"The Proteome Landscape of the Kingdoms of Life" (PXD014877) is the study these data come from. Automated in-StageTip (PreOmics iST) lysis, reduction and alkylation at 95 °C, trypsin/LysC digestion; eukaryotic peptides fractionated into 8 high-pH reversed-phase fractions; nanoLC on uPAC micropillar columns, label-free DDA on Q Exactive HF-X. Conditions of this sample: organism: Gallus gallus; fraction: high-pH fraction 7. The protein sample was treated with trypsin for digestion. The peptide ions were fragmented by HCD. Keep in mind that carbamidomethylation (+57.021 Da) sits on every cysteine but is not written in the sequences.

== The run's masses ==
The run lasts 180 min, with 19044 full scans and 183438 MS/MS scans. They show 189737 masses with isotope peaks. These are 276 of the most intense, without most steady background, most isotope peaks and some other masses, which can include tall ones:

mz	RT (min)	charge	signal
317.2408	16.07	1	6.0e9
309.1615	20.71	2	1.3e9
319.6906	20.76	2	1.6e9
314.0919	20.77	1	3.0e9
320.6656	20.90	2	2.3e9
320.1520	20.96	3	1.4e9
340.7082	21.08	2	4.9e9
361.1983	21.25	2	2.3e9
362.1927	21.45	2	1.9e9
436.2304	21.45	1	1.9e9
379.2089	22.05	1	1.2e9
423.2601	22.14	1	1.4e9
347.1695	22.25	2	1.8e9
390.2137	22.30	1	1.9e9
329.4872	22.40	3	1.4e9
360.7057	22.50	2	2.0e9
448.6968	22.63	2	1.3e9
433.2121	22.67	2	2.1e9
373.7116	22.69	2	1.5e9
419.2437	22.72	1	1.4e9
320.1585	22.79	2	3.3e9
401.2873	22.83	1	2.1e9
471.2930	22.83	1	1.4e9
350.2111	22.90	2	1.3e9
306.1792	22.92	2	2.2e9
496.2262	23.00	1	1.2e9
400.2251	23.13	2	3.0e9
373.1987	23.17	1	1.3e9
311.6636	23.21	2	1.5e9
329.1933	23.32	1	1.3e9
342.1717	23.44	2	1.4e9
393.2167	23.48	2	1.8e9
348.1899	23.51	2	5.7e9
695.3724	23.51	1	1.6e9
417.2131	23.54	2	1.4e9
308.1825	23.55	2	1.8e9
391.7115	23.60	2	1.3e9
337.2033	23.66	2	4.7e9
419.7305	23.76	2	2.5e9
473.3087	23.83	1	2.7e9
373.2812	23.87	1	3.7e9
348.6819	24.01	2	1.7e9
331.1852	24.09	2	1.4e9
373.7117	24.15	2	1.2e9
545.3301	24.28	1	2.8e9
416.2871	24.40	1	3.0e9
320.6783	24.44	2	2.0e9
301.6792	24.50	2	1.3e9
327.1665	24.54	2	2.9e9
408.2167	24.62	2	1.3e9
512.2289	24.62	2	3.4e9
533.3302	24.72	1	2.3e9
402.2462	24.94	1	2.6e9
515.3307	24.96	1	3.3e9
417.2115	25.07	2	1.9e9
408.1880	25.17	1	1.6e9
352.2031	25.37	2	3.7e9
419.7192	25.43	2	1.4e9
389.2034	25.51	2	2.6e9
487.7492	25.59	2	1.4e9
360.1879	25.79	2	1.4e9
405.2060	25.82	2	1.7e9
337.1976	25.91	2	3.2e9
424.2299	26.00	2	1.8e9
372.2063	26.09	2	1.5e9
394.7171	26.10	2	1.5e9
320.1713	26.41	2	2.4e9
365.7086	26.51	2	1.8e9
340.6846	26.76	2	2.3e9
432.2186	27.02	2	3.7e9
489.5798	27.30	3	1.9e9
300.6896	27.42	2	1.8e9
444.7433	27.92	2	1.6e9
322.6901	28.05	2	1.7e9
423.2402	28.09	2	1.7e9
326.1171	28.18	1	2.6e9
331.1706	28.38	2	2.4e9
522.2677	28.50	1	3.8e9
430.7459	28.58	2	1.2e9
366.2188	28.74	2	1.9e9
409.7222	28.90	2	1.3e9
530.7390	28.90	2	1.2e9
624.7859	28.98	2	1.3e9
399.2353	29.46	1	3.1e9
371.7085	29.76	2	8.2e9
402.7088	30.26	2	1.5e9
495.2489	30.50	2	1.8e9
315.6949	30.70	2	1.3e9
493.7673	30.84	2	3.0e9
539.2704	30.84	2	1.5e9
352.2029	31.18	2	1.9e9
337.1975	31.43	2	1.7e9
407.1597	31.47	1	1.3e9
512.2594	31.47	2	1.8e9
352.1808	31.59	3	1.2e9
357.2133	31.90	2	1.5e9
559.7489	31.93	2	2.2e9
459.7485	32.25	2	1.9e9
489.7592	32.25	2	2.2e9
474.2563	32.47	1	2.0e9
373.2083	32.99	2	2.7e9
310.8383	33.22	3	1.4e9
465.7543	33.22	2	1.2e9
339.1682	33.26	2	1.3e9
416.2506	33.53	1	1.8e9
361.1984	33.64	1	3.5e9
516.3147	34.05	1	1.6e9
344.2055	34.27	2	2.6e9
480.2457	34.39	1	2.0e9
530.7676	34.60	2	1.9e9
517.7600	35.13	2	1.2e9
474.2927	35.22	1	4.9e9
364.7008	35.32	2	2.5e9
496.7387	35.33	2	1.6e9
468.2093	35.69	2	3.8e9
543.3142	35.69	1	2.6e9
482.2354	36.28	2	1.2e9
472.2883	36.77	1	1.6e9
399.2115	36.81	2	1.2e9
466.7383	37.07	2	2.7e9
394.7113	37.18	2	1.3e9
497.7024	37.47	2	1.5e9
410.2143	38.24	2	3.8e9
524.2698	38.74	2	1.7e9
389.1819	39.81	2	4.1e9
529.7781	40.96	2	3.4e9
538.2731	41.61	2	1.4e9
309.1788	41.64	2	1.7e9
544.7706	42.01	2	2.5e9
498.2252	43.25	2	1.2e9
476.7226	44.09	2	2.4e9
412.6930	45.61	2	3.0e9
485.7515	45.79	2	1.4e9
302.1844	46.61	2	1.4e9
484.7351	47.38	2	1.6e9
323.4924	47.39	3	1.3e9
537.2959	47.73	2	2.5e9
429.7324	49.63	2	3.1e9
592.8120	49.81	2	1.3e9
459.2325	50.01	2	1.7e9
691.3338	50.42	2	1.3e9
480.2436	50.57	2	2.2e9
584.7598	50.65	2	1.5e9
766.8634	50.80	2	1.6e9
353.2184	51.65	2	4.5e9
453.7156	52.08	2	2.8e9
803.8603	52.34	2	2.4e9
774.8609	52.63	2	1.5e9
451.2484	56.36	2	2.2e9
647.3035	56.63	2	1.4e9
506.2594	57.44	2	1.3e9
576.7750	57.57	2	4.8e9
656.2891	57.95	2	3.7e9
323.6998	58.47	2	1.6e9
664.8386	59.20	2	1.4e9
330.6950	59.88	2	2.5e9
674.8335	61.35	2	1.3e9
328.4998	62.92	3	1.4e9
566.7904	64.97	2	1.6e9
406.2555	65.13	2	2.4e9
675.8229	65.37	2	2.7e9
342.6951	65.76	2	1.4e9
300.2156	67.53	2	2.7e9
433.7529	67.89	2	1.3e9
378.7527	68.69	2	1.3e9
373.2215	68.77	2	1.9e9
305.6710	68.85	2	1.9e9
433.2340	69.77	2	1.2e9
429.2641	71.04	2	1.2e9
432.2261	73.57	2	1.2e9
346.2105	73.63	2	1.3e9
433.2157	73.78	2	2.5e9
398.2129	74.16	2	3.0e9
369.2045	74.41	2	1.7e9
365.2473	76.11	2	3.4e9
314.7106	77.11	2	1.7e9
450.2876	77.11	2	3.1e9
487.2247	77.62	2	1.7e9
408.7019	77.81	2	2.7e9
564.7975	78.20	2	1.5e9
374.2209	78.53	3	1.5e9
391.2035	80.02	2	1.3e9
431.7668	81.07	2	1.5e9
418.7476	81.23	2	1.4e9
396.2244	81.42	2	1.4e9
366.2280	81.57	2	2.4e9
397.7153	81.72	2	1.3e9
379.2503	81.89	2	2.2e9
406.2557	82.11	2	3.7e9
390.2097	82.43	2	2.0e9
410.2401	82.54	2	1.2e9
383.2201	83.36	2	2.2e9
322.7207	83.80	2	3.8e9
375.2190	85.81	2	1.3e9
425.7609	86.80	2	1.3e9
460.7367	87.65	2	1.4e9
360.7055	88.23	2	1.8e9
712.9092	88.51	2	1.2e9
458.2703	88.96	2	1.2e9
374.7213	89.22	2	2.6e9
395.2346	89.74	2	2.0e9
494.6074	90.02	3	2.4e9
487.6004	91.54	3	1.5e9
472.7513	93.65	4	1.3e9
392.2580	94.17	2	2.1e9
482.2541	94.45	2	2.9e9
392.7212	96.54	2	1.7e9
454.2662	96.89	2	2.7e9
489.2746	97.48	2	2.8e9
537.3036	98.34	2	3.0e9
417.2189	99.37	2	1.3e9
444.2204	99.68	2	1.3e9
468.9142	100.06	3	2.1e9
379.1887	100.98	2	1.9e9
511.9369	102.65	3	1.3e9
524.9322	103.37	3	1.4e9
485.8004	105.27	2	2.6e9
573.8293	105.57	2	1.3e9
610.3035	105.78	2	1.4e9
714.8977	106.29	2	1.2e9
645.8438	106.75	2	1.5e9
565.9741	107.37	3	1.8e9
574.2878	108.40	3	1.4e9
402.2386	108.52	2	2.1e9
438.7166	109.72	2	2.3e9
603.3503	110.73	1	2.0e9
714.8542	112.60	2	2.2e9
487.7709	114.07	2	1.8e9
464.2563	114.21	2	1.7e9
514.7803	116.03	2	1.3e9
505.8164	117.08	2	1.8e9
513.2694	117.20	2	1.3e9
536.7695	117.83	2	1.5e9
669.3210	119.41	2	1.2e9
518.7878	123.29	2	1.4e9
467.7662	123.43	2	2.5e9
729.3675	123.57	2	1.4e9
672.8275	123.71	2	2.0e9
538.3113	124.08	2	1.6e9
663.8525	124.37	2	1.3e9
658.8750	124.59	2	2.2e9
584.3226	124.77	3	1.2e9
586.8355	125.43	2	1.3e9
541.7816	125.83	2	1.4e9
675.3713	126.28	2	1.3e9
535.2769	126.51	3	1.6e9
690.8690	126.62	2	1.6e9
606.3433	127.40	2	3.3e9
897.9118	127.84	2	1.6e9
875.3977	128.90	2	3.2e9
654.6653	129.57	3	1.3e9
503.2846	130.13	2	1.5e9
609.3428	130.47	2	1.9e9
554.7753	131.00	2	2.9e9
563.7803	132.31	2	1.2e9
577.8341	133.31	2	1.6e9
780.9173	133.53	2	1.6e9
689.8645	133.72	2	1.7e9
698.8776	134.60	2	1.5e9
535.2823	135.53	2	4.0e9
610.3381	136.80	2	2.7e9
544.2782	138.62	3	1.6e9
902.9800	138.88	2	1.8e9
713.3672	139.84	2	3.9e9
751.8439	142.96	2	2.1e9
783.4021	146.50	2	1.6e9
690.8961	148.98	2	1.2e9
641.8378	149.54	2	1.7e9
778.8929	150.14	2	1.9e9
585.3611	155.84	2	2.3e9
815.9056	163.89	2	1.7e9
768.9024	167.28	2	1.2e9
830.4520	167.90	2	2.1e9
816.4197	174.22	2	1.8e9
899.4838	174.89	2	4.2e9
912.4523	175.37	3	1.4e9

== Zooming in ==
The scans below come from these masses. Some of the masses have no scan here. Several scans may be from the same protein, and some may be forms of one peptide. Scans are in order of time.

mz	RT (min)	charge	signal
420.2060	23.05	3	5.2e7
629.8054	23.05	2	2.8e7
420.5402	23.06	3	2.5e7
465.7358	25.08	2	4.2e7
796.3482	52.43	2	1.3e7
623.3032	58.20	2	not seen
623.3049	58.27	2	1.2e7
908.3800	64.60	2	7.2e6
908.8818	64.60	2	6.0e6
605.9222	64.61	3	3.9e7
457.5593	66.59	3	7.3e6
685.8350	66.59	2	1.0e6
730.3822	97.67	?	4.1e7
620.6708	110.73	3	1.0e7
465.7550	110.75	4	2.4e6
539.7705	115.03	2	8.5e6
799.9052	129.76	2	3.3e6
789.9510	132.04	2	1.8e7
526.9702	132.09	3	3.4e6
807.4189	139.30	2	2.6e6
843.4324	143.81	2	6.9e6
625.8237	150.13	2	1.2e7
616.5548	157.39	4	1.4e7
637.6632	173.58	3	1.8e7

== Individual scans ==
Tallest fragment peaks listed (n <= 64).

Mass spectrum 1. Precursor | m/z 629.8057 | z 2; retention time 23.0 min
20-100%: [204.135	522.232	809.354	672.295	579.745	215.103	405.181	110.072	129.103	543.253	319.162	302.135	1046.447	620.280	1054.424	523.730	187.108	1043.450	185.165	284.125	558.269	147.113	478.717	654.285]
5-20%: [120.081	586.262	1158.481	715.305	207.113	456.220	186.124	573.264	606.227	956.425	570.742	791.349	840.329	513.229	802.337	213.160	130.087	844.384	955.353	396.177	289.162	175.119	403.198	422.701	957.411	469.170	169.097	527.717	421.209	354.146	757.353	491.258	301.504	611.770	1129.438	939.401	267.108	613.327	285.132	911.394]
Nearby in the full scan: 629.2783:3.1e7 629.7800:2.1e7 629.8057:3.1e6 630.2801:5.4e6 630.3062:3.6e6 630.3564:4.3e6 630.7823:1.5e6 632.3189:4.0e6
Peak labels: 175.119 is y1 +R | 491.258 is y4 +STQ | 757.353 is y6 +HE | 844.384 is y7 +S | 422.701 is y7^2 | 1046.447 is y9 +SD | 523.730 is y9^2 | 573.264 is y10^2 +V | 213.160 is b2 +LV | 956.425 is b9 | 478.717 is b9^2 | 302.135 is y5-NH3^2 | 185.165 is a2 | 469.170 is internal-DSHE | 110.072 is imm. H
Call: LVSDSHESTQR, 0.99
Source protein: Proteasome activator subunit 4 (PSME4, A0A8V0Z0G8)

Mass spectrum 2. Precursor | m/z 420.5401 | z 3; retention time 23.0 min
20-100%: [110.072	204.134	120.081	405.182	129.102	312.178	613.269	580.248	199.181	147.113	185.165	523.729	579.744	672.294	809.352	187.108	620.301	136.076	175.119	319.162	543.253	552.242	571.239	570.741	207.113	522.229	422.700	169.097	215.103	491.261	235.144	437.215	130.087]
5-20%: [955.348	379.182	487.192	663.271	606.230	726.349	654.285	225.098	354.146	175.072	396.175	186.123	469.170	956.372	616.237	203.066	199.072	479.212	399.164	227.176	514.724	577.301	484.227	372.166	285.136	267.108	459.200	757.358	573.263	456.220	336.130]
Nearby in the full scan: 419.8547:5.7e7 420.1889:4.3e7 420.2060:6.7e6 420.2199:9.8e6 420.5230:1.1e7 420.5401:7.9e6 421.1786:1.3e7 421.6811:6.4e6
Peak labels: 175.119 is y1 +R | 491.261 is y4 +STQ | 620.301 is y5 +E | 757.358 is y6 +H | 379.182 is y6^2 | 422.700 is y7^2 +S | 523.729 is y9^2 +SD | 573.263 is y10^2 +V | 514.724 is y9-H2O^2 | 185.165 is a2 | 469.170 is internal-DSHE | 110.072 is imm. H
Call: LVSDSHESTQR selected as M+1, 0.99
Source protein: Proteasome activator subunit 4 (PSME4, A0A8V0Z0G8)

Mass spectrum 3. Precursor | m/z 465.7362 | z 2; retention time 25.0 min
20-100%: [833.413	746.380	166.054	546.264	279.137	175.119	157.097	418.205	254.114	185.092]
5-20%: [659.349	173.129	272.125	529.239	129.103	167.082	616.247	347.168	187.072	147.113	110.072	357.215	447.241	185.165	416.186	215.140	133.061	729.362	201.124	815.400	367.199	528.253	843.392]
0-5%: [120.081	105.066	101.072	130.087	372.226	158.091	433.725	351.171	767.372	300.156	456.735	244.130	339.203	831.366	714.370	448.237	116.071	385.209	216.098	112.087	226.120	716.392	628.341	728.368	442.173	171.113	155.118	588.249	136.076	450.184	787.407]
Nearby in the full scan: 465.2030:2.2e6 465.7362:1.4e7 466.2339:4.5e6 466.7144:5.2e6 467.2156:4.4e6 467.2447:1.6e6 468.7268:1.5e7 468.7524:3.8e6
Peak labels: 175.119 is y1 +R | 347.168 is y3 +GD | 418.205 is y4 +A | 546.264 is y5 +Q | 659.349 is y6 +I | 746.380 is y7 +S | 833.413 is y8 +S | 185.092 is b2 +PS | 272.125 is b3 +S | 385.209 is b4 +I | 158.091 is y1-NH3 | 528.253 is y5-H2O | 529.239 is y5-NH3 | 728.368 is y7-H2O | 815.400 is y8-H2O | 167.082 is b2-H2O | 254.114 is b3-H2O | 367.199 is b4-H2O | 157.097 is a2 | 244.130 is a3 | 357.215 is a4 | 456.735 is prec-H2O^2 | 173.129 is internal-SI-CO | 201.124 is internal-SI | 101.072 is imm. Q | 112.087 is imm. R-NH3
Call: PSSIQAGDR, 0.99
Source protein: Proteasome activator subunit 4 (PSME4, A0A8V0Z0G8)

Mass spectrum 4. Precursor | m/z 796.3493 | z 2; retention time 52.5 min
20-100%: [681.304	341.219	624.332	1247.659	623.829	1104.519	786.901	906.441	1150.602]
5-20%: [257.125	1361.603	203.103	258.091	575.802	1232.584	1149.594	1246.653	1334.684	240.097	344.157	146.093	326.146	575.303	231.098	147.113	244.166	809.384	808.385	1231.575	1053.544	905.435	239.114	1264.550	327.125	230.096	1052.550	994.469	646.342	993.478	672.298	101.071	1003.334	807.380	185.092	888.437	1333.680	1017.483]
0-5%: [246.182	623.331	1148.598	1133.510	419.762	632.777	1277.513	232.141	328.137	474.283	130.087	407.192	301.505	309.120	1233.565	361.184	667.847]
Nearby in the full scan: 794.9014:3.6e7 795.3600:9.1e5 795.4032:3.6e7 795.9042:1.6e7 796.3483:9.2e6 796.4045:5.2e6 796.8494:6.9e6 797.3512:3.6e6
Peak labels: 147.113 is y1 +K | 246.182 is y2 +V | 646.342 is y6 | 888.437 is y8 +NQ | 1017.483 is y9 +E | 1104.519 is y10 +S | 1264.550 is y11 +C | 632.777 is y11^2 | 1361.603 is y12 +P | 681.304 is y12^2 | 231.098 is b2 +TE | 130.087 is y1-NH3 | 672.298 is y12-H2O^2 | 203.103 is a2 | 101.071 is imm. Q
Call: TEPCSENQGDDLVK, 0.99
Source protein: ATPase family AAA domain containing 2B (ATAD2B, A0A1D5PXZ4)

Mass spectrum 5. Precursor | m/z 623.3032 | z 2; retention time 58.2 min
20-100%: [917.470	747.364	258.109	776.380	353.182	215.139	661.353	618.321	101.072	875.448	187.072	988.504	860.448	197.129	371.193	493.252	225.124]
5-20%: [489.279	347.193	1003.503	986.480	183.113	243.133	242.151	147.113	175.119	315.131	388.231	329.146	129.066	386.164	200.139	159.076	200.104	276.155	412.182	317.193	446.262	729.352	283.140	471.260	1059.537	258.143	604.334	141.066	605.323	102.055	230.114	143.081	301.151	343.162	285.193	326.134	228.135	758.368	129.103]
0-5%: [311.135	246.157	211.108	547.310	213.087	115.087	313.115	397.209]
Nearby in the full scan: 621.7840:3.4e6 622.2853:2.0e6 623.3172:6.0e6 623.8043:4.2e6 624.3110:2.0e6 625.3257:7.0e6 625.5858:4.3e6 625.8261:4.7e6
Peak labels: 175.119 is y1 +R | 246.157 is y2 +A | 317.193 is y3 +A | 388.231 is y4 +A | 489.279 is y5 +T | 618.321 is y6 +E | 747.364 is y7 +E | 860.448 is y8 +L | 917.470 is y9 +G | 988.504 is y10 +A | 1059.537 is y11 +A | 187.072 is b2 +AD | 258.109 is b3 +A | 329.146 is b4 +A | 386.164 is b5 +G | 301.151 is y6-NH3^2 | 729.352 is y7-H2O | 311.135 is b4-H2O | 159.076 is a2 | 230.114 is a3 | 101.072 is internal-AG-CO | 115.087 is internal-AA-CO | 129.066 is internal-AG | 143.081 is internal-AA | 200.104 is internal-AAG | 215.139 is internal-LE-CO | 225.124 is internal-LE-H2O | 242.151 is internal-AGL | 243.133 is internal-LE | 315.131 is internal-DAAG | 371.193 is internal-AGLE | 102.055 is imm. E
Call: ADAAGLEETAAAR, 0.90
Source protein: ATPase family AAA domain containing 2B (ATAD2B, A0A1D5PXZ4)

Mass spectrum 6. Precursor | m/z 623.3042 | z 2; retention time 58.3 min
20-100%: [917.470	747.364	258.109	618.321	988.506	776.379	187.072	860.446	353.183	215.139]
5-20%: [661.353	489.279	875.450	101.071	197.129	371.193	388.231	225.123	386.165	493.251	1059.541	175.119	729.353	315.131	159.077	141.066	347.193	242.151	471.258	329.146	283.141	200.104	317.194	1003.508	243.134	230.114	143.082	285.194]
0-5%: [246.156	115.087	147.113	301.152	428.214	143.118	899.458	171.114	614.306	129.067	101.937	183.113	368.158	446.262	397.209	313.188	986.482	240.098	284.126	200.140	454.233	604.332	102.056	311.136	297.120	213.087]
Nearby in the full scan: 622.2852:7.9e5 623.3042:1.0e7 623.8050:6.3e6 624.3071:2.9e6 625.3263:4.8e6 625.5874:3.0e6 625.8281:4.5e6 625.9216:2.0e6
The same precursor as scan 5 and at about the same time. Shared peaks include that scan's y4, y5, y6, y7, y8, y9, y10 and y11.
Peak labels: 175.119 is y1 +R | 246.156 is y2 +A | 317.194 is y3 +A | 388.231 is y4 +A | 489.279 is y5 +T | 618.321 is y6 +E | 747.364 is y7 +E | 860.446 is y8 +L | 917.470 is y9 +G | 988.506 is y10 +A | 1059.541 is y11 +A | 187.072 is b2 +AD | 258.109 is b3 +A | 329.146 is b4 +A | 386.165 is b5 +G | 301.152 is y6-NH3^2 | 729.353 is y7-H2O | 899.458 is y9-H2O | 240.098 is b3-H2O | 311.136 is b4-H2O | 368.158 is b5-H2O | 159.077 is a2 | 230.114 is a3 | 614.306 is prec-H2O^2 | 101.071 is internal-AG-CO | 115.087 is internal-AA-CO | 129.067 is internal-AG | 143.082 is internal-AA | 143.118 is internal-GL-CO | 171.114 is internal-GL | 200.104 is internal-AAG | 215.139 is internal-LE-CO | 225.123 is internal-LE-H2O | 242.151 is internal-AGL | 243.134 is internal-LE | 313.188 is internal-AAGL | 315.131 is internal-DAAG | 371.193 is internal-AGLE | 102.056 is imm. E
Call: ADAAGLEETAAAR, 0.99
Source protein: ATPase family AAA domain containing 2B (ATAD2B, A0A1D5PXZ4)

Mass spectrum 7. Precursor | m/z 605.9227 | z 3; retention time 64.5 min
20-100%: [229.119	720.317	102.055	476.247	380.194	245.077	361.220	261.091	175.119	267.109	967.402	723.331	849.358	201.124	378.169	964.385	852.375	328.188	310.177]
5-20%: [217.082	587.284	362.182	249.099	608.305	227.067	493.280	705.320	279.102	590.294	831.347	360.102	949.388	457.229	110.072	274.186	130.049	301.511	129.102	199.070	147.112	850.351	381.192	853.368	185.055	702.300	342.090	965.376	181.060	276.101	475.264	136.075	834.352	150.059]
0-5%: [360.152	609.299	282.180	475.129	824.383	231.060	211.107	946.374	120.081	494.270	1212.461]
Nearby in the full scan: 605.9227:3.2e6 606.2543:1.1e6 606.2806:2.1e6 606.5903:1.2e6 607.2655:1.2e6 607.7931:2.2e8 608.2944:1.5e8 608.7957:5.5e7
Peak labels: 175.119 is y1 +R | 274.186 is y2 +V | 361.220 is y3 +S | 476.247 is y4 +D | 720.317 is y6 +DE | 849.358 is y7 +E | 964.385 is y8 +D | 267.109 is b2 +EH | 380.194 is b3 +L | 493.280 is b4 +L | 608.305 is b5 +D | 723.331 is b6 +D | 852.375 is b7 +E | 967.402 is b8 +D | 587.284 is y5-H2O | 702.300 is y6-H2O | 831.347 is y7-H2O | 946.374 is y8-H2O | 249.099 is b2-H2O | 362.182 is b3-H2O | 475.264 is b4-H2O | 590.294 is b5-H2O | 705.320 is b6-H2O | 949.388 is b8-H2O | 102.055 is a1 | 824.383 is a7 | 201.124 is internal-LD-CO | 217.082 is internal-DE-CO | 227.067 is internal-DE-H2O | 229.119 is internal-LD | 231.060 is internal-DD | 245.077 is internal-DE | 360.102 is internal-DDE | 457.229 is internal-LLDD | 475.129 is internal-DDED | 110.072 is imm. H
Call: EHLLDDEDEDEDSVR, 0.99
Source protein: WD repeat-containing protein 7 (WDR7, A0A8V0Y4I9)

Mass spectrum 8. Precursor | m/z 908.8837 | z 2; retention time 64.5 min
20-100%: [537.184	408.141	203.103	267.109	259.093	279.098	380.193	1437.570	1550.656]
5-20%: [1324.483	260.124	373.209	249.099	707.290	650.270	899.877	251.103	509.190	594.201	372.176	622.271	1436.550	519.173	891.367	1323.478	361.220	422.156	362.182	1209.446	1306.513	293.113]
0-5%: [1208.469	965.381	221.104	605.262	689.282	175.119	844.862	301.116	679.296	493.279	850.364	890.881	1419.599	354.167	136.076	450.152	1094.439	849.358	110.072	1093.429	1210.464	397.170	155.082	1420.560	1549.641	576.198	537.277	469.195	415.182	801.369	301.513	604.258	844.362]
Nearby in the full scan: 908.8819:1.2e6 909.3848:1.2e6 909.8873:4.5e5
Peak labels: 175.119 is y1 +R | 361.220 is y3 +SV | 849.358 is y7 | 1093.429 is y9 +ED | 1208.469 is y10 +D | 1323.478 is y11 +D | 1436.550 is y12 +L | 1549.641 is y13 +L | 267.109 is b2 +EH | 380.193 is b3 +L | 493.279 is b4 +L | 249.099 is b2-H2O | 362.182 is b3-H2O | 899.877 is prec-NH3^2 | 110.072 is imm. H | 850.364 is y7+i | 1094.439 is y9+i | 1324.483 is y11+i | 1550.656 is y13+i
Call: EHLLDDEDEDEDSVR selected as M+1, 0.99
Source protein: WD repeat-containing protein 7 (WDR7, A0A8V0Y4I9)

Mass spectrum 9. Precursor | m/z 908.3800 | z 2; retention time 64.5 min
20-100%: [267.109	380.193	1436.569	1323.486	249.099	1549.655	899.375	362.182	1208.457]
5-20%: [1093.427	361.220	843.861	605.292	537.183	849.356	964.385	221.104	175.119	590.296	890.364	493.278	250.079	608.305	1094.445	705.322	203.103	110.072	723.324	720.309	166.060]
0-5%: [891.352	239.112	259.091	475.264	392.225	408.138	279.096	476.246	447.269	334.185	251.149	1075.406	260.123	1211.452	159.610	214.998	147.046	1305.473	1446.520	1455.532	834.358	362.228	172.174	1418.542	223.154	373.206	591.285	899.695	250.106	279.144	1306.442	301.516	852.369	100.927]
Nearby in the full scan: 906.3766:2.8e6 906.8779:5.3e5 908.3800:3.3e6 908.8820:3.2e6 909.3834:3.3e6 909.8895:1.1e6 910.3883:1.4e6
The same neutral mass as scan 7, in a different charge state and at about the same time. Recurring here: that scan's b6, b7, y1, y3, y4, y6, y7 and y8.
Peak labels: 175.119 is y1 +R | 361.220 is y3 +SV | 476.246 is y4 +D | 605.292 is y5 +E | 720.309 is y6 +D | 849.356 is y7 +E | 964.385 is y8 +D | 1093.427 is y9 +E | 1208.457 is y10 +D | 1323.486 is y11 +D | 1436.569 is y12 +L | 1549.655 is y13 +L | 843.861 is y14^2 +H | 267.109 is b2 +EH | 380.193 is b3 +L | 493.278 is b4 +L | 608.305 is b5 +D | 723.324 is b6 +D | 852.369 is b7 +E | 1455.532 is b12 | 1075.406 is y9-H2O | 1305.473 is y11-H2O | 1306.442 is y11-NH3 | 1418.542 is y12-H2O | 249.099 is b2-H2O | 362.182 is b3-H2O | 475.264 is b4-H2O | 590.296 is b5-H2O | 705.322 is b6-H2O | 834.358 is b7-H2O | 239.112 is a2 | 899.375 is prec-H2O^2 | 223.154 is internal-HL-CO | 251.149 is internal-HL | 110.072 is imm. H
Call: EHLLDDEDEDEDSVR, 0.99
Source protein: WD repeat-containing protein 7 (WDR7, A0A8V0Y4I9)

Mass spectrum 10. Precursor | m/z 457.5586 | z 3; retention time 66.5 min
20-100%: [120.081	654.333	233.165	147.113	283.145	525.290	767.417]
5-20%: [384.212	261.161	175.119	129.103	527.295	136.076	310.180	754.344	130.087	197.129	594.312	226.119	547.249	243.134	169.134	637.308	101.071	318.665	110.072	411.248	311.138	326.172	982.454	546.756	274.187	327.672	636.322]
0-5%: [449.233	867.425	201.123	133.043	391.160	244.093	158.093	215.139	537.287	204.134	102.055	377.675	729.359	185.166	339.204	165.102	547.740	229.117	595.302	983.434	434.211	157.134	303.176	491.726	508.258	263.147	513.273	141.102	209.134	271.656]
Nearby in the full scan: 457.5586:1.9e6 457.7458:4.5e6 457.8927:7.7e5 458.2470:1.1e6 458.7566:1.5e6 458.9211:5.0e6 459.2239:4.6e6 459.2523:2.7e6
Peak labels: 175.119 is y1 +R | 303.176 is y2 +Q | 537.287 is y4 +PH | 594.312 is y5 +G | 754.344 is y6 +C | 377.675 is y6^2 | 867.425 is y7 +I | 982.454 is y8 +D | 491.726 is y8^2 | 261.161 is b2 +IF | 158.093 is y1-NH3 | 546.756 is y9-H2O^2 | 547.249 is y9-NH3^2 | 233.165 is a2 | 391.160 is internal-FQD | 101.071 is imm. Q | 110.072 is imm. H | 120.081 is imm. F | 133.043 is imm. C(cam)
Call: IFQDICGPHQR, 0.99
Source protein: Interferon regulatory factor 8 (IRF8, Q90871)

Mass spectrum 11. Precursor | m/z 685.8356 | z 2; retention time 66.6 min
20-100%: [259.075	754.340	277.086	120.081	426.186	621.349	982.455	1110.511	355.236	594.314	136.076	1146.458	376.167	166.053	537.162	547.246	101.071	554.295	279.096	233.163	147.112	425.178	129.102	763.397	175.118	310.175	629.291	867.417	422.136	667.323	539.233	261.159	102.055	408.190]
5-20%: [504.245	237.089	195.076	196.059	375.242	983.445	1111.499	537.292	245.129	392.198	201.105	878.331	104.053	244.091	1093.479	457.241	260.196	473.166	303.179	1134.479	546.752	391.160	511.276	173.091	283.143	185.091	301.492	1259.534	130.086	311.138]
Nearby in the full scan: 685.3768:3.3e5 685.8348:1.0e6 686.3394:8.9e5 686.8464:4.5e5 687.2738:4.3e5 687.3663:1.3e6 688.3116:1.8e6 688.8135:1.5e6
Same neutral mass as scan 10, at another charge and at about the same time. Recurring here: scan 10's b2, y1, y2, y4, y5, y6, y7 and y8.
Peak labels: 175.118 is y1 +R | 303.179 is y2 +Q | 537.292 is y4 +PH | 594.314 is y5 +G | 754.340 is y6 +C | 867.417 is y7 +I | 982.455 is y8 +D | 1110.511 is y9 +Q | 629.291 is y10^2 +F | 261.159 is b2 +IF | 504.245 is b4 +QD | 1093.479 is y9-NH3 | 546.752 is y9-H2O^2 | 547.246 is y9-NH3^2 | 233.163 is a2 | 391.160 is internal-FQD | 101.071 is imm. Q | 120.081 is imm. F
Call: IFQDICGPHQR, 0.99
Source protein: Interferon regulatory factor 8 (IRF8, Q90871)

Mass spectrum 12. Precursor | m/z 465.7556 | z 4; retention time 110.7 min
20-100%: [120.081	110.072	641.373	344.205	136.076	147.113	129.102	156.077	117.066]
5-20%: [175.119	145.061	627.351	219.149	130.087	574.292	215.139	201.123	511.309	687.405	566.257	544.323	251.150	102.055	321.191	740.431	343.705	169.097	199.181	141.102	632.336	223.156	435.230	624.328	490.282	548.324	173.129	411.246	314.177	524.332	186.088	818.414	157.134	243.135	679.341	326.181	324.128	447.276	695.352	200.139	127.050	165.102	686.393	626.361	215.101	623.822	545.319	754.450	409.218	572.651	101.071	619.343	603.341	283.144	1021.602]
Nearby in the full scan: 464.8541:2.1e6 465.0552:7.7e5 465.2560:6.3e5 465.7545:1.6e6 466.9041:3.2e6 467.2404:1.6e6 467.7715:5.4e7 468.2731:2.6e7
Peak labels: 147.113 is y1 +K | 490.282 is y4 +TLE | 627.351 is y5 +H | 314.177 is y5^2 | 740.431 is y6 +L | 1021.602 is y9 +PAL | 511.309 is y9^2 | 572.651 is y16^3 | 145.061 is b2 +GS | 129.102 is y1-H2O | 130.087 is y1-NH3 | 127.050 is b2-H2O | 117.066 is a2 | 409.218 is internal-SHLA | 101.071 is imm. Q | 102.055 is imm. E | 110.072 is imm. H
Call: GSGQTSHLAPALLHTLEK, 0.90
Source protein: ATPase family AAA domain containing 2B (ATAD2B, A0A1D5PXZ4)

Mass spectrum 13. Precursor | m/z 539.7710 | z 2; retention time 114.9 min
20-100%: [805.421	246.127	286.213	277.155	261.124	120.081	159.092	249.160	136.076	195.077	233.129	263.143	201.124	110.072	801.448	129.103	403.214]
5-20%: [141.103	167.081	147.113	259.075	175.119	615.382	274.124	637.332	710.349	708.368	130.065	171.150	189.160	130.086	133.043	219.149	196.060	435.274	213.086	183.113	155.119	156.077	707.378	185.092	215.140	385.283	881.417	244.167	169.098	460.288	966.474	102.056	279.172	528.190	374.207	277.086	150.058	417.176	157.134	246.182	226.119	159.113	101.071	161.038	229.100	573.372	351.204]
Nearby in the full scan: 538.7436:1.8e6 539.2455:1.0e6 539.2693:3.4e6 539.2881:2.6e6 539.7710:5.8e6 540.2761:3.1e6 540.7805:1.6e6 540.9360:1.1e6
Peak labels: 175.119 is y1 +R | 435.274 is y3 +LF | 637.332 is y5 +SD | 708.368 is y6 +A | 805.421 is y7 +P | 403.214 is y7^2 | 274.124 is b2 +CL | 133.043 is a1 | 246.127 is a2 | 120.081 is imm. F
Call: CLPASDLFR, 0.99
Source protein: WD repeat-containing protein 7 (WDR7, A0A8V0Y4I9)

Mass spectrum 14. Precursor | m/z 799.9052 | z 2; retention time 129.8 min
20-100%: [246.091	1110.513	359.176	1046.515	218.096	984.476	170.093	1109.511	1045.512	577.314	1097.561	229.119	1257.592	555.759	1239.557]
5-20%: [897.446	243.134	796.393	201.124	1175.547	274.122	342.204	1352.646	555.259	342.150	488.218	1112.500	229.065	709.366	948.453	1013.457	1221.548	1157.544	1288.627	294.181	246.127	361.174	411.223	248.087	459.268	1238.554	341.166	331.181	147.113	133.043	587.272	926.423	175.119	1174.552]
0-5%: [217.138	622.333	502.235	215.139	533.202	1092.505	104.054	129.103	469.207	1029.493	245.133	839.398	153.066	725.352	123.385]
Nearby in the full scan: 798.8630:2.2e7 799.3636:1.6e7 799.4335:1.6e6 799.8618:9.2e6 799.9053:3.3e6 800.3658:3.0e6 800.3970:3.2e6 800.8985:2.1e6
Peak labels: 175.119 is y1 +R | 459.268 is y4 +GQV | 622.333 is y5 +Y | 709.366 is y6 +S | 796.393 is y7 +S | 897.446 is y8 +T | 984.476 is y9 +S | 1097.561 is y10 +L | 1257.592 is y11 +C | 229.119 is b2 +DL | 342.204 is b3 +L | 502.235 is b4 +C | 201.124 is a2 | 133.043 is imm. C(cam)
Call: DLLCLSTSSYGQVR, 0.90
Source protein: Proteasome activator subunit 4 (PSME4, A0A8V0Z0G8)

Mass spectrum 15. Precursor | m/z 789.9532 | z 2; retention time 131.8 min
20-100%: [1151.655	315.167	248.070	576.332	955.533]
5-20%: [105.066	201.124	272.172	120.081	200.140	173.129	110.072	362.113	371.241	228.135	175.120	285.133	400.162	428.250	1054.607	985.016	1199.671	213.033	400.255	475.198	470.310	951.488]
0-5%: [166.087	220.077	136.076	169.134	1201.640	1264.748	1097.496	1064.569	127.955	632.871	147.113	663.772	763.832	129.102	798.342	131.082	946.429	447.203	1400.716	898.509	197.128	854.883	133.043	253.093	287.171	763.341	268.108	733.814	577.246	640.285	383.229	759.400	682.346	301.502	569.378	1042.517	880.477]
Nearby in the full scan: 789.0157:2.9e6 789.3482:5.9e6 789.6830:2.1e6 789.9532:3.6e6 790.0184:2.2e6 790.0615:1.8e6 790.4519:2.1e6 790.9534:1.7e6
Peak labels: 175.120 is y1 +R | 272.172 is y2 +P | 371.241 is y3 +V | 470.310 is y4 +V | 569.378 is y5 +V | 898.509 is y8 +SNQ | 955.533 is y9 +G | 1054.607 is y10 +V | 1151.655 is y11 +P | 576.332 is y11^2 | 1264.748 is y12 +L | 632.871 is y12^2 | 201.124 is b2 +SL | 315.167 is b3 +N | 428.250 is b4 +L | 173.129 is a2 | 287.171 is a3 | 400.255 is a4 | 169.134 is internal-PV-CO | 197.128 is internal-PV | 200.140 is internal-LN-CO | 228.135 is internal-LN
Call: SLNLPVGSNQVVVPR, 0.99
Source protein: Proteasome activator subunit 4 (PSME4, A0A8V0Z0G8)
Looks chimeric with: FHDPDSAVVAQHLTNTVFVDR (3+), giving 285.133 is b2 | 400.162 is b3 | 951.488 is y8 | 1064.569 is y9 | 1201.640 is y10

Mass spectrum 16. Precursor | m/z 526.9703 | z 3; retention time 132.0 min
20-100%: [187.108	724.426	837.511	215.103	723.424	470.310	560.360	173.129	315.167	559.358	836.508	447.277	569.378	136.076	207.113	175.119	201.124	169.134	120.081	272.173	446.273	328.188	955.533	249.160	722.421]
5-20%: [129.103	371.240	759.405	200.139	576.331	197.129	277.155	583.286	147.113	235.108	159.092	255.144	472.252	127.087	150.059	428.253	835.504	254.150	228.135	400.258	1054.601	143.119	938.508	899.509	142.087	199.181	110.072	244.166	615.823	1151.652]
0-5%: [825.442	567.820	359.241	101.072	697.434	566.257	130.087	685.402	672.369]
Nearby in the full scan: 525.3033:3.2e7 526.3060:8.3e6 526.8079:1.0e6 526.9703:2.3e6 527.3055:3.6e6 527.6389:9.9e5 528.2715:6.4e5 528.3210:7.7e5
The same neutral mass as scan 15, at another charge and at about the same time. The peaks in common include that scan's y2, y3, y4, y5, y9, y10, y11 and y11^2.
Peak labels: 175.119 is y1 +R | 272.173 is y2 +P | 371.240 is y3 +V | 470.310 is y4 +V | 569.378 is y5 +V | 697.434 is y6 +Q | 955.533 is y9 +GSN | 1054.601 is y10 +V | 1151.652 is y11 +P | 576.331 is y11^2 | 201.124 is b2 +SL | 315.167 is b3 +N | 428.253 is b4 +L | 255.144 is y2-NH3 | 938.508 is y9-NH3 | 567.820 is y11-NH3^2 | 173.129 is a2 | 400.258 is a4 | 254.150 is internal-PVG | 583.286 is internal-PVGSNQ | 101.072 is imm. Q
Call: SLNLPVGSNQVVVPR, 0.99
Source protein: Proteasome activator subunit 4 (PSME4, A0A8V0Z0G8)

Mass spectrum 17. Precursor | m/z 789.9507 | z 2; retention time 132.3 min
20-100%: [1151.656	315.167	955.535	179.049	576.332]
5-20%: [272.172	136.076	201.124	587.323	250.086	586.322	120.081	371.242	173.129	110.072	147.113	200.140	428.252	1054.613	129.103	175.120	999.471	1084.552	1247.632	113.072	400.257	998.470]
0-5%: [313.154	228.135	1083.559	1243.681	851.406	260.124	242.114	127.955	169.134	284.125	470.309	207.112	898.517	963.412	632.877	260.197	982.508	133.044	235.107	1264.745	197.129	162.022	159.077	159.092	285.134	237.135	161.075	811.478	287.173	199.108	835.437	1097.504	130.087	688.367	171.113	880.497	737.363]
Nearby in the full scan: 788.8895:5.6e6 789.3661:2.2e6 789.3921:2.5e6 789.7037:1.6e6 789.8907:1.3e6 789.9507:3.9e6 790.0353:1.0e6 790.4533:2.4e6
The same neutral mass as scan 16, at another charge and at about the same time. The peaks in common include scan 16's y1, y2, y3, y4, y9, y10, y11 and y11^2.
Peak labels: 175.120 is y1 +R | 272.172 is y2 +P | 371.242 is y3 +V | 470.309 is y4 +V | 811.478 is y7 +NQV | 898.517 is y8 +S | 955.535 is y9 +G | 1054.613 is y10 +V | 1151.656 is y11 +P | 576.332 is y11^2 | 1264.745 is y12 +L | 632.877 is y12^2 | 201.124 is b2 +SL | 315.167 is b3 +N | 428.252 is b4 +L | 880.497 is y8-H2O | 173.129 is a2 | 287.173 is a3 | 400.257 is a4 | 169.134 is internal-PV-CO | 197.129 is internal-PV | 200.140 is internal-LN-CO | 228.135 is internal-LN
Call: SLNLPVGSNQVVVPR, 0.99
Source protein: Proteasome activator subunit 4 (PSME4, A0A8V0Z0G8)

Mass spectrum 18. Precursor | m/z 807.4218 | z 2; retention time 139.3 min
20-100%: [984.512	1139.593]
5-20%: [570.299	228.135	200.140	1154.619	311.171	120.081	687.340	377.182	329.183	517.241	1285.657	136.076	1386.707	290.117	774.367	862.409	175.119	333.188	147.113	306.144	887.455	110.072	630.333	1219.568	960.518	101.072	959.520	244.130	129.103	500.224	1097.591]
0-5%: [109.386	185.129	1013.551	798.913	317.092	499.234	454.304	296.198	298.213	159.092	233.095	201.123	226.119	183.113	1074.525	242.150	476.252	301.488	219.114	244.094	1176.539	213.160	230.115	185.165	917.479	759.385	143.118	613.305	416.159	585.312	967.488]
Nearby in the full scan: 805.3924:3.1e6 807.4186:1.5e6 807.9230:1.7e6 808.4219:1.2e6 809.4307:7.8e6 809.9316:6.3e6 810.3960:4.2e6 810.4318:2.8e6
Peak labels: 175.119 is y1 +R | 333.188 is y3 +SA | 687.340 is y7 | 774.367 is y8 +S | 887.455 is y9 +L | 984.512 is y10 +P | 1097.591 is y11 +L | 1154.619 is y12 +G | 1285.657 is y13 +M | 1386.707 is y14 +T | 228.135 is b2 +NI | 329.183 is b3 +T | 517.241 is b5 +MG | 630.333 is b6 +L | 967.488 is y10-NH3 | 311.171 is b3-H2O | 499.234 is b5-H2O | 613.305 is b6-NH3 | 200.140 is a2 | 798.913 is prec-NH3^2 | 183.113 is internal-LS-H2O | 201.123 is internal-LS | 233.095 is internal-TM | 290.117 is internal-TMG
Call: NITMGLPLSPAADSAR, 0.99
Source protein: WD repeat-containing protein 7 (WDR7, A0A8V0Y4I9)

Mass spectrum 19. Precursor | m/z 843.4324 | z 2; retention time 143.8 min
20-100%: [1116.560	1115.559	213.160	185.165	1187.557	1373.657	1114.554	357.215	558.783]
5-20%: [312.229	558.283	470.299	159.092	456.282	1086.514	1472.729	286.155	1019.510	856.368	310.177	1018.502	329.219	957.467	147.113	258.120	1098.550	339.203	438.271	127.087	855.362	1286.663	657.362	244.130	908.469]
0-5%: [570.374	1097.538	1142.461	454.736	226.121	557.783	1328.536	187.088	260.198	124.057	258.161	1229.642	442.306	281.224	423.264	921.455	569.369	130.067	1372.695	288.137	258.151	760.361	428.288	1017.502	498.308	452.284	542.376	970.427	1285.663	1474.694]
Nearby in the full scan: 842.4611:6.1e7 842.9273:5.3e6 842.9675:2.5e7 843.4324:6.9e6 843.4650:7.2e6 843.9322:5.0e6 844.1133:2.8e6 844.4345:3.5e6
Peak labels: 147.113 is y1 +K | 310.177 is y2 +Y | 423.264 is y3 +I | 657.362 is y5 +SF | 957.467 is y8 +DGQ | 1086.514 is y9 +E | 1187.557 is y10 +T | 213.160 is b2 +VI | 312.229 is b3 +V | 498.308 is b4 +W | 1097.538 is b10-H2O | 185.165 is a2 | 258.161 is internal-VW-CO | 286.155 is internal-VW | 288.137 is internal-WT | 159.092 is imm. W | 1098.550 is b10-H2O+i
Call: VIVWTEDGQSFIYK selected as M+1, 0.99
Source protein: WD repeat-containing protein 7 (WDR7, A0A8V0Y4I9)

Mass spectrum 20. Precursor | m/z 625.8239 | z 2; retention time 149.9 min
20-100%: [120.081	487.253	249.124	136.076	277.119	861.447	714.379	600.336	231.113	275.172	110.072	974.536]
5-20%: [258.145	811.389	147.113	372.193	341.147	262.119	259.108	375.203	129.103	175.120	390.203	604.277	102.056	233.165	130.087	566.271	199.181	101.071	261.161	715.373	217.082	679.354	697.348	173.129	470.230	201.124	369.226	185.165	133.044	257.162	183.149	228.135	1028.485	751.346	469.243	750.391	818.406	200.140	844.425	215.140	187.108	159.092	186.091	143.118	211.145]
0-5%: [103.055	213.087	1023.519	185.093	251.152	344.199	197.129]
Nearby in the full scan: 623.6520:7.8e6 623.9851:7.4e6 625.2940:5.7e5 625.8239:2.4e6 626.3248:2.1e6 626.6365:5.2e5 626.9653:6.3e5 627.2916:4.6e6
Peak labels: 147.113 is y1 +K | 275.172 is y2 +Q | 487.253 is y4 +PD | 600.336 is y5 +L | 714.379 is y6 +N | 974.536 is y8 +LF | 277.119 is b2 +EF | 390.203 is b3 +L | 861.447 is b7 | 129.103 is y1-H2O | 130.087 is y1-NH3 | 257.162 is y2-H2O | 258.145 is y2-NH3 | 469.243 is y4-H2O | 470.230 is y4-NH3 | 697.348 is y6-NH3 | 259.108 is b2-H2O | 372.193 is b3-H2O | 844.425 is b7-NH3 | 102.056 is a1 | 249.124 is a2 | 183.149 is internal-LP-CO | 185.093 is internal-PD-CO | 200.140 is internal-NL-CO | 211.145 is internal-LP | 213.087 is internal-PD | 228.135 is internal-NL | 233.165 is internal-FL-CO | 261.161 is internal-FL | 262.119 is internal-FN | 341.147 is internal-PDQ | 375.203 is internal-LFN | 101.071 is imm. Q | 120.081 is imm. F
Call: EFLFNLPDQK, 0.99
Source protein: ATPase family AAA domain containing 2B (ATAD2B, A0A1D5PXZ4)

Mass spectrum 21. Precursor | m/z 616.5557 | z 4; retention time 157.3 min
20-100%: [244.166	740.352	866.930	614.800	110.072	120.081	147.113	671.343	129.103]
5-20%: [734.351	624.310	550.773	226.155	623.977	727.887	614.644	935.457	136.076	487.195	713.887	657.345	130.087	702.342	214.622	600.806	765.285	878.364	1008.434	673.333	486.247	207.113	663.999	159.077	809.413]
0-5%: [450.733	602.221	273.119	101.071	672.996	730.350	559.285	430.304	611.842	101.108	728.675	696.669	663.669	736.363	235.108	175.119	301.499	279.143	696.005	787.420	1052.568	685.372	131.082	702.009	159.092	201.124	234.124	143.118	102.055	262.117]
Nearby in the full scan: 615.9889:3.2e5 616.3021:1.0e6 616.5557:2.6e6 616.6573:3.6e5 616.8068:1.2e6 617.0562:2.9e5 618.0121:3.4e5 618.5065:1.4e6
Peak labels: 147.113 is y1 +K | 244.166 is y2 +P | 730.350 is y6 | 1008.434 is y8 +YD | 214.622 is b3^2 +RRD | 279.143 is b4^2 +E | 450.733 is b7^2 +LTE | 486.247 is b8^2 +A | 550.773 is b9^2 +E | 614.800 is b10^2 +Q | 671.343 is b11^2 +I | 727.887 is b12^2 +I | 809.413 is b13^2 +Y | 866.930 is b14^2 +D | 935.457 is b15^2 +H | 623.977 is b15^3 | 672.996 is b16^3 +F | 702.009 is b17^3 +S | 740.352 is b18^3 +D | 129.103 is y1-H2O | 130.087 is y1-NH3 | 226.155 is y2-H2O | 673.333 is y11-NH3^2 | 207.113 is internal-FS-CO | 235.108 is internal-FS | 487.195 is internal-DHFS | 101.071 is imm. Q | 101.108 is imm. K | 102.055 is imm. E | 110.072 is imm. H | 120.081 is imm. F | 136.076 is imm. Y | 624.310 is b15^3+i | 702.342 is b17^3+i
Call: RRDELTEAEQIIYDHFSDPK selected as M+1, 0.99
Source protein: Proteasome activator subunit 4 (PSME4, A0A8V0Z0G8)

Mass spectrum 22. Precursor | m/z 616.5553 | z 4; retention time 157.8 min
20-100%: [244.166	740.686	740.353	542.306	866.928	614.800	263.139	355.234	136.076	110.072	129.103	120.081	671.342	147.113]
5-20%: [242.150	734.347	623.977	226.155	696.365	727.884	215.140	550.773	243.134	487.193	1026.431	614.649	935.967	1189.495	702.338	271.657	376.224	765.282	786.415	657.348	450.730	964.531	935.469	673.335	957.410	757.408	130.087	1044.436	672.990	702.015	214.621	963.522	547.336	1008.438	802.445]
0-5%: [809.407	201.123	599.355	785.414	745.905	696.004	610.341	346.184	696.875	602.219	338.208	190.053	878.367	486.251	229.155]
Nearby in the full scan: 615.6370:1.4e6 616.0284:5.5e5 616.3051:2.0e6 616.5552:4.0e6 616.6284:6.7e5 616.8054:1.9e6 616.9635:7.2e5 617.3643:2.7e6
Peak labels: 147.113 is y1 +K | 244.166 is y2 +P | 1008.438 is y8 | 214.621 is b3^2 +RRD | 450.730 is b7^2 | 486.251 is b8^2 +A | 550.773 is b9^2 +E | 614.800 is b10^2 +Q | 671.342 is b11^2 +I | 727.884 is b12^2 +I | 809.407 is b13^2 +Y | 866.928 is b14^2 +D | 935.469 is b15^2 +H | 623.977 is b15^3 | 672.990 is b16^3 +F | 702.015 is b17^3 +S | 740.353 is b18^3 +D | 129.103 is y1-H2O | 130.087 is y1-NH3 | 226.155 is y2-H2O | 673.335 is y11-NH3^2 | 215.140 is internal-LT | 242.150 is internal-QI | 243.134 is internal-EL | 355.234 is internal-QII | 487.193 is internal-DHFS | 110.072 is imm. H | 120.081 is imm. F | 136.076 is imm. Y | 740.686 is b18^3+i | 935.967 is b15^2+i
Call: RRDELTEAEQIIYDHFSDPK selected as M+1, 0.99
Source protein: Proteasome activator subunit 4 (PSME4, A0A8V0Z0G8)

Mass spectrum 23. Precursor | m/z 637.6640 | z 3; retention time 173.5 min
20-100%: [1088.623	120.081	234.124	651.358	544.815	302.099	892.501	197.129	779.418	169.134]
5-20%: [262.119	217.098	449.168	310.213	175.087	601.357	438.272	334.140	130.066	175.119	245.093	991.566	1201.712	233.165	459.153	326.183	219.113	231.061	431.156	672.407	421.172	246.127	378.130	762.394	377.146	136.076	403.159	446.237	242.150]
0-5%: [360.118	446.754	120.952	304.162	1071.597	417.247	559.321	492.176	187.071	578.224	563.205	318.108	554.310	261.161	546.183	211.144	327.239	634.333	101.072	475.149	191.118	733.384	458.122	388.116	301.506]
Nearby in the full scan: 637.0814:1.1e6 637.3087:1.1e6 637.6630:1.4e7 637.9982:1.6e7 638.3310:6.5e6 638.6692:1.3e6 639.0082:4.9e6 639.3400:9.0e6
Peak labels: 175.119 is y1 +R | 304.162 is y2 +E | 417.247 is y3 +L | 554.310 is y4 +H | 651.358 is y5 +P | 326.183 is y5^2 | 779.418 is y6 +Q | 892.501 is y7 +L | 446.754 is y7^2 | 991.566 is y8 +V | 1088.623 is y9 +P | 544.815 is y9^2 | 1201.712 is y10 +L | 601.357 is y10^2 | 262.119 is b2 +NF | 377.146 is b3 +D | 492.176 is b4 +D | 563.205 is b5 +A | 634.333 is y5-NH3 | 762.394 is y6-NH3 | 1071.597 is y9-NH3 | 245.093 is b2-NH3 | 360.118 is b3-NH3 | 475.149 is b4-NH3 | 546.183 is b5-NH3 | 234.124 is a2 | 169.134 is internal-PV-CO | 187.071 is internal-DA | 191.118 is internal-AF-CO | 197.129 is internal-PV | 211.144 is internal-LP | 219.113 is internal-AF | 231.061 is internal-DD | 233.165 is internal-FL-CO | 242.150 is internal-LQ | 261.161 is internal-FL | 302.099 is internal-DDA | 310.213 is internal-LPV | 334.140 is internal-DAF | 378.130 is internal-FDD | 438.272 is internal-PVLQ | 449.168 is internal-FDDA | 101.072 is imm. Q | 120.081 is imm. F
Call: NFDDAFLPVLQPHLER, 0.99
Source protein: Proteasome activator subunit 4 (PSME4, A0A8V0Z0G8)

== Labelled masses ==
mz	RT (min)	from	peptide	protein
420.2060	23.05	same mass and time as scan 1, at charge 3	LVSDSHESTQR	PSME4
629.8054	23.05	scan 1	LVSDSHESTQR	PSME4
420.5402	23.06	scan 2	LVSDSHESTQR selected as M+1	PSME4
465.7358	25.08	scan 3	PSSIQAGDR	PSME4
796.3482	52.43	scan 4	TEPCSENQGDDLVK	ATAD2B
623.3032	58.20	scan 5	ADAAGLEETAAAR	ATAD2B
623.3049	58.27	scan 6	ADAAGLEETAAAR	ATAD2B
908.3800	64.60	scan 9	EHLLDDEDEDEDSVR	WDR7
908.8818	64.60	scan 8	EHLLDDEDEDEDSVR selected as M+1	WDR7
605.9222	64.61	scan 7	EHLLDDEDEDEDSVR	WDR7
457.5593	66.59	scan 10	IFQDICGPHQR	IRF8
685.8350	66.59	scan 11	IFQDICGPHQR	IRF8
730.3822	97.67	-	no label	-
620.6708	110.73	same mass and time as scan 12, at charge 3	GSGQTSHLAPALLHTLEK	ATAD2B
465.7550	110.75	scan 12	GSGQTSHLAPALLHTLEK	ATAD2B
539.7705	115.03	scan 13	CLPASDLFR	WDR7
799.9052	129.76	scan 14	DLLCLSTSSYGQVR	PSME4
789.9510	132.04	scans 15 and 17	SLNLPVGSNQVVVPR	PSME4
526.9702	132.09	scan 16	SLNLPVGSNQVVVPR	PSME4
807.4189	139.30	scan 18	NITMGLPLSPAADSAR	WDR7
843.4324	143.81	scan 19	VIVWTEDGQSFIYK selected as M+1	WDR7
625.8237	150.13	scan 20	EFLFNLPDQK	ATAD2B
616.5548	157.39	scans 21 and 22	RRDELTEAEQIIYDHFSDPK selected as M+1	PSME4
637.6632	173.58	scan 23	NFDDAFLPVLQPHLER	PSME4

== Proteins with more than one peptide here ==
- Scans 1, 2, 3, 14, 15, 16, 17, 21, 22 and 23: 6 peptides of Proteasome activator subunit 4 (PSME4, A0A8V0Z0G8). These scans cover residues 284-298, 968-981, 1233-1241, 1296-1315 and 1349-1375 of its 1841 residues.
- Scans 4, 5, 6, 12 and 20: 4 peptides of ATPase family AAA domain containing 2B (ATAD2B, A0A1D5PXZ4). These scans cover residues 40-52, 547-556, 755-772 and 1300-1313 of its 1440 residues.
- Scans 7, 8, 9, 13, 18 and 19: 4 peptides of WD repeat-containing protein 7 (WDR7, A0A8V0Y4I9). These scans cover residues 302-315, 320-328, 787-801 and 1236-1251 of its 1488 residues.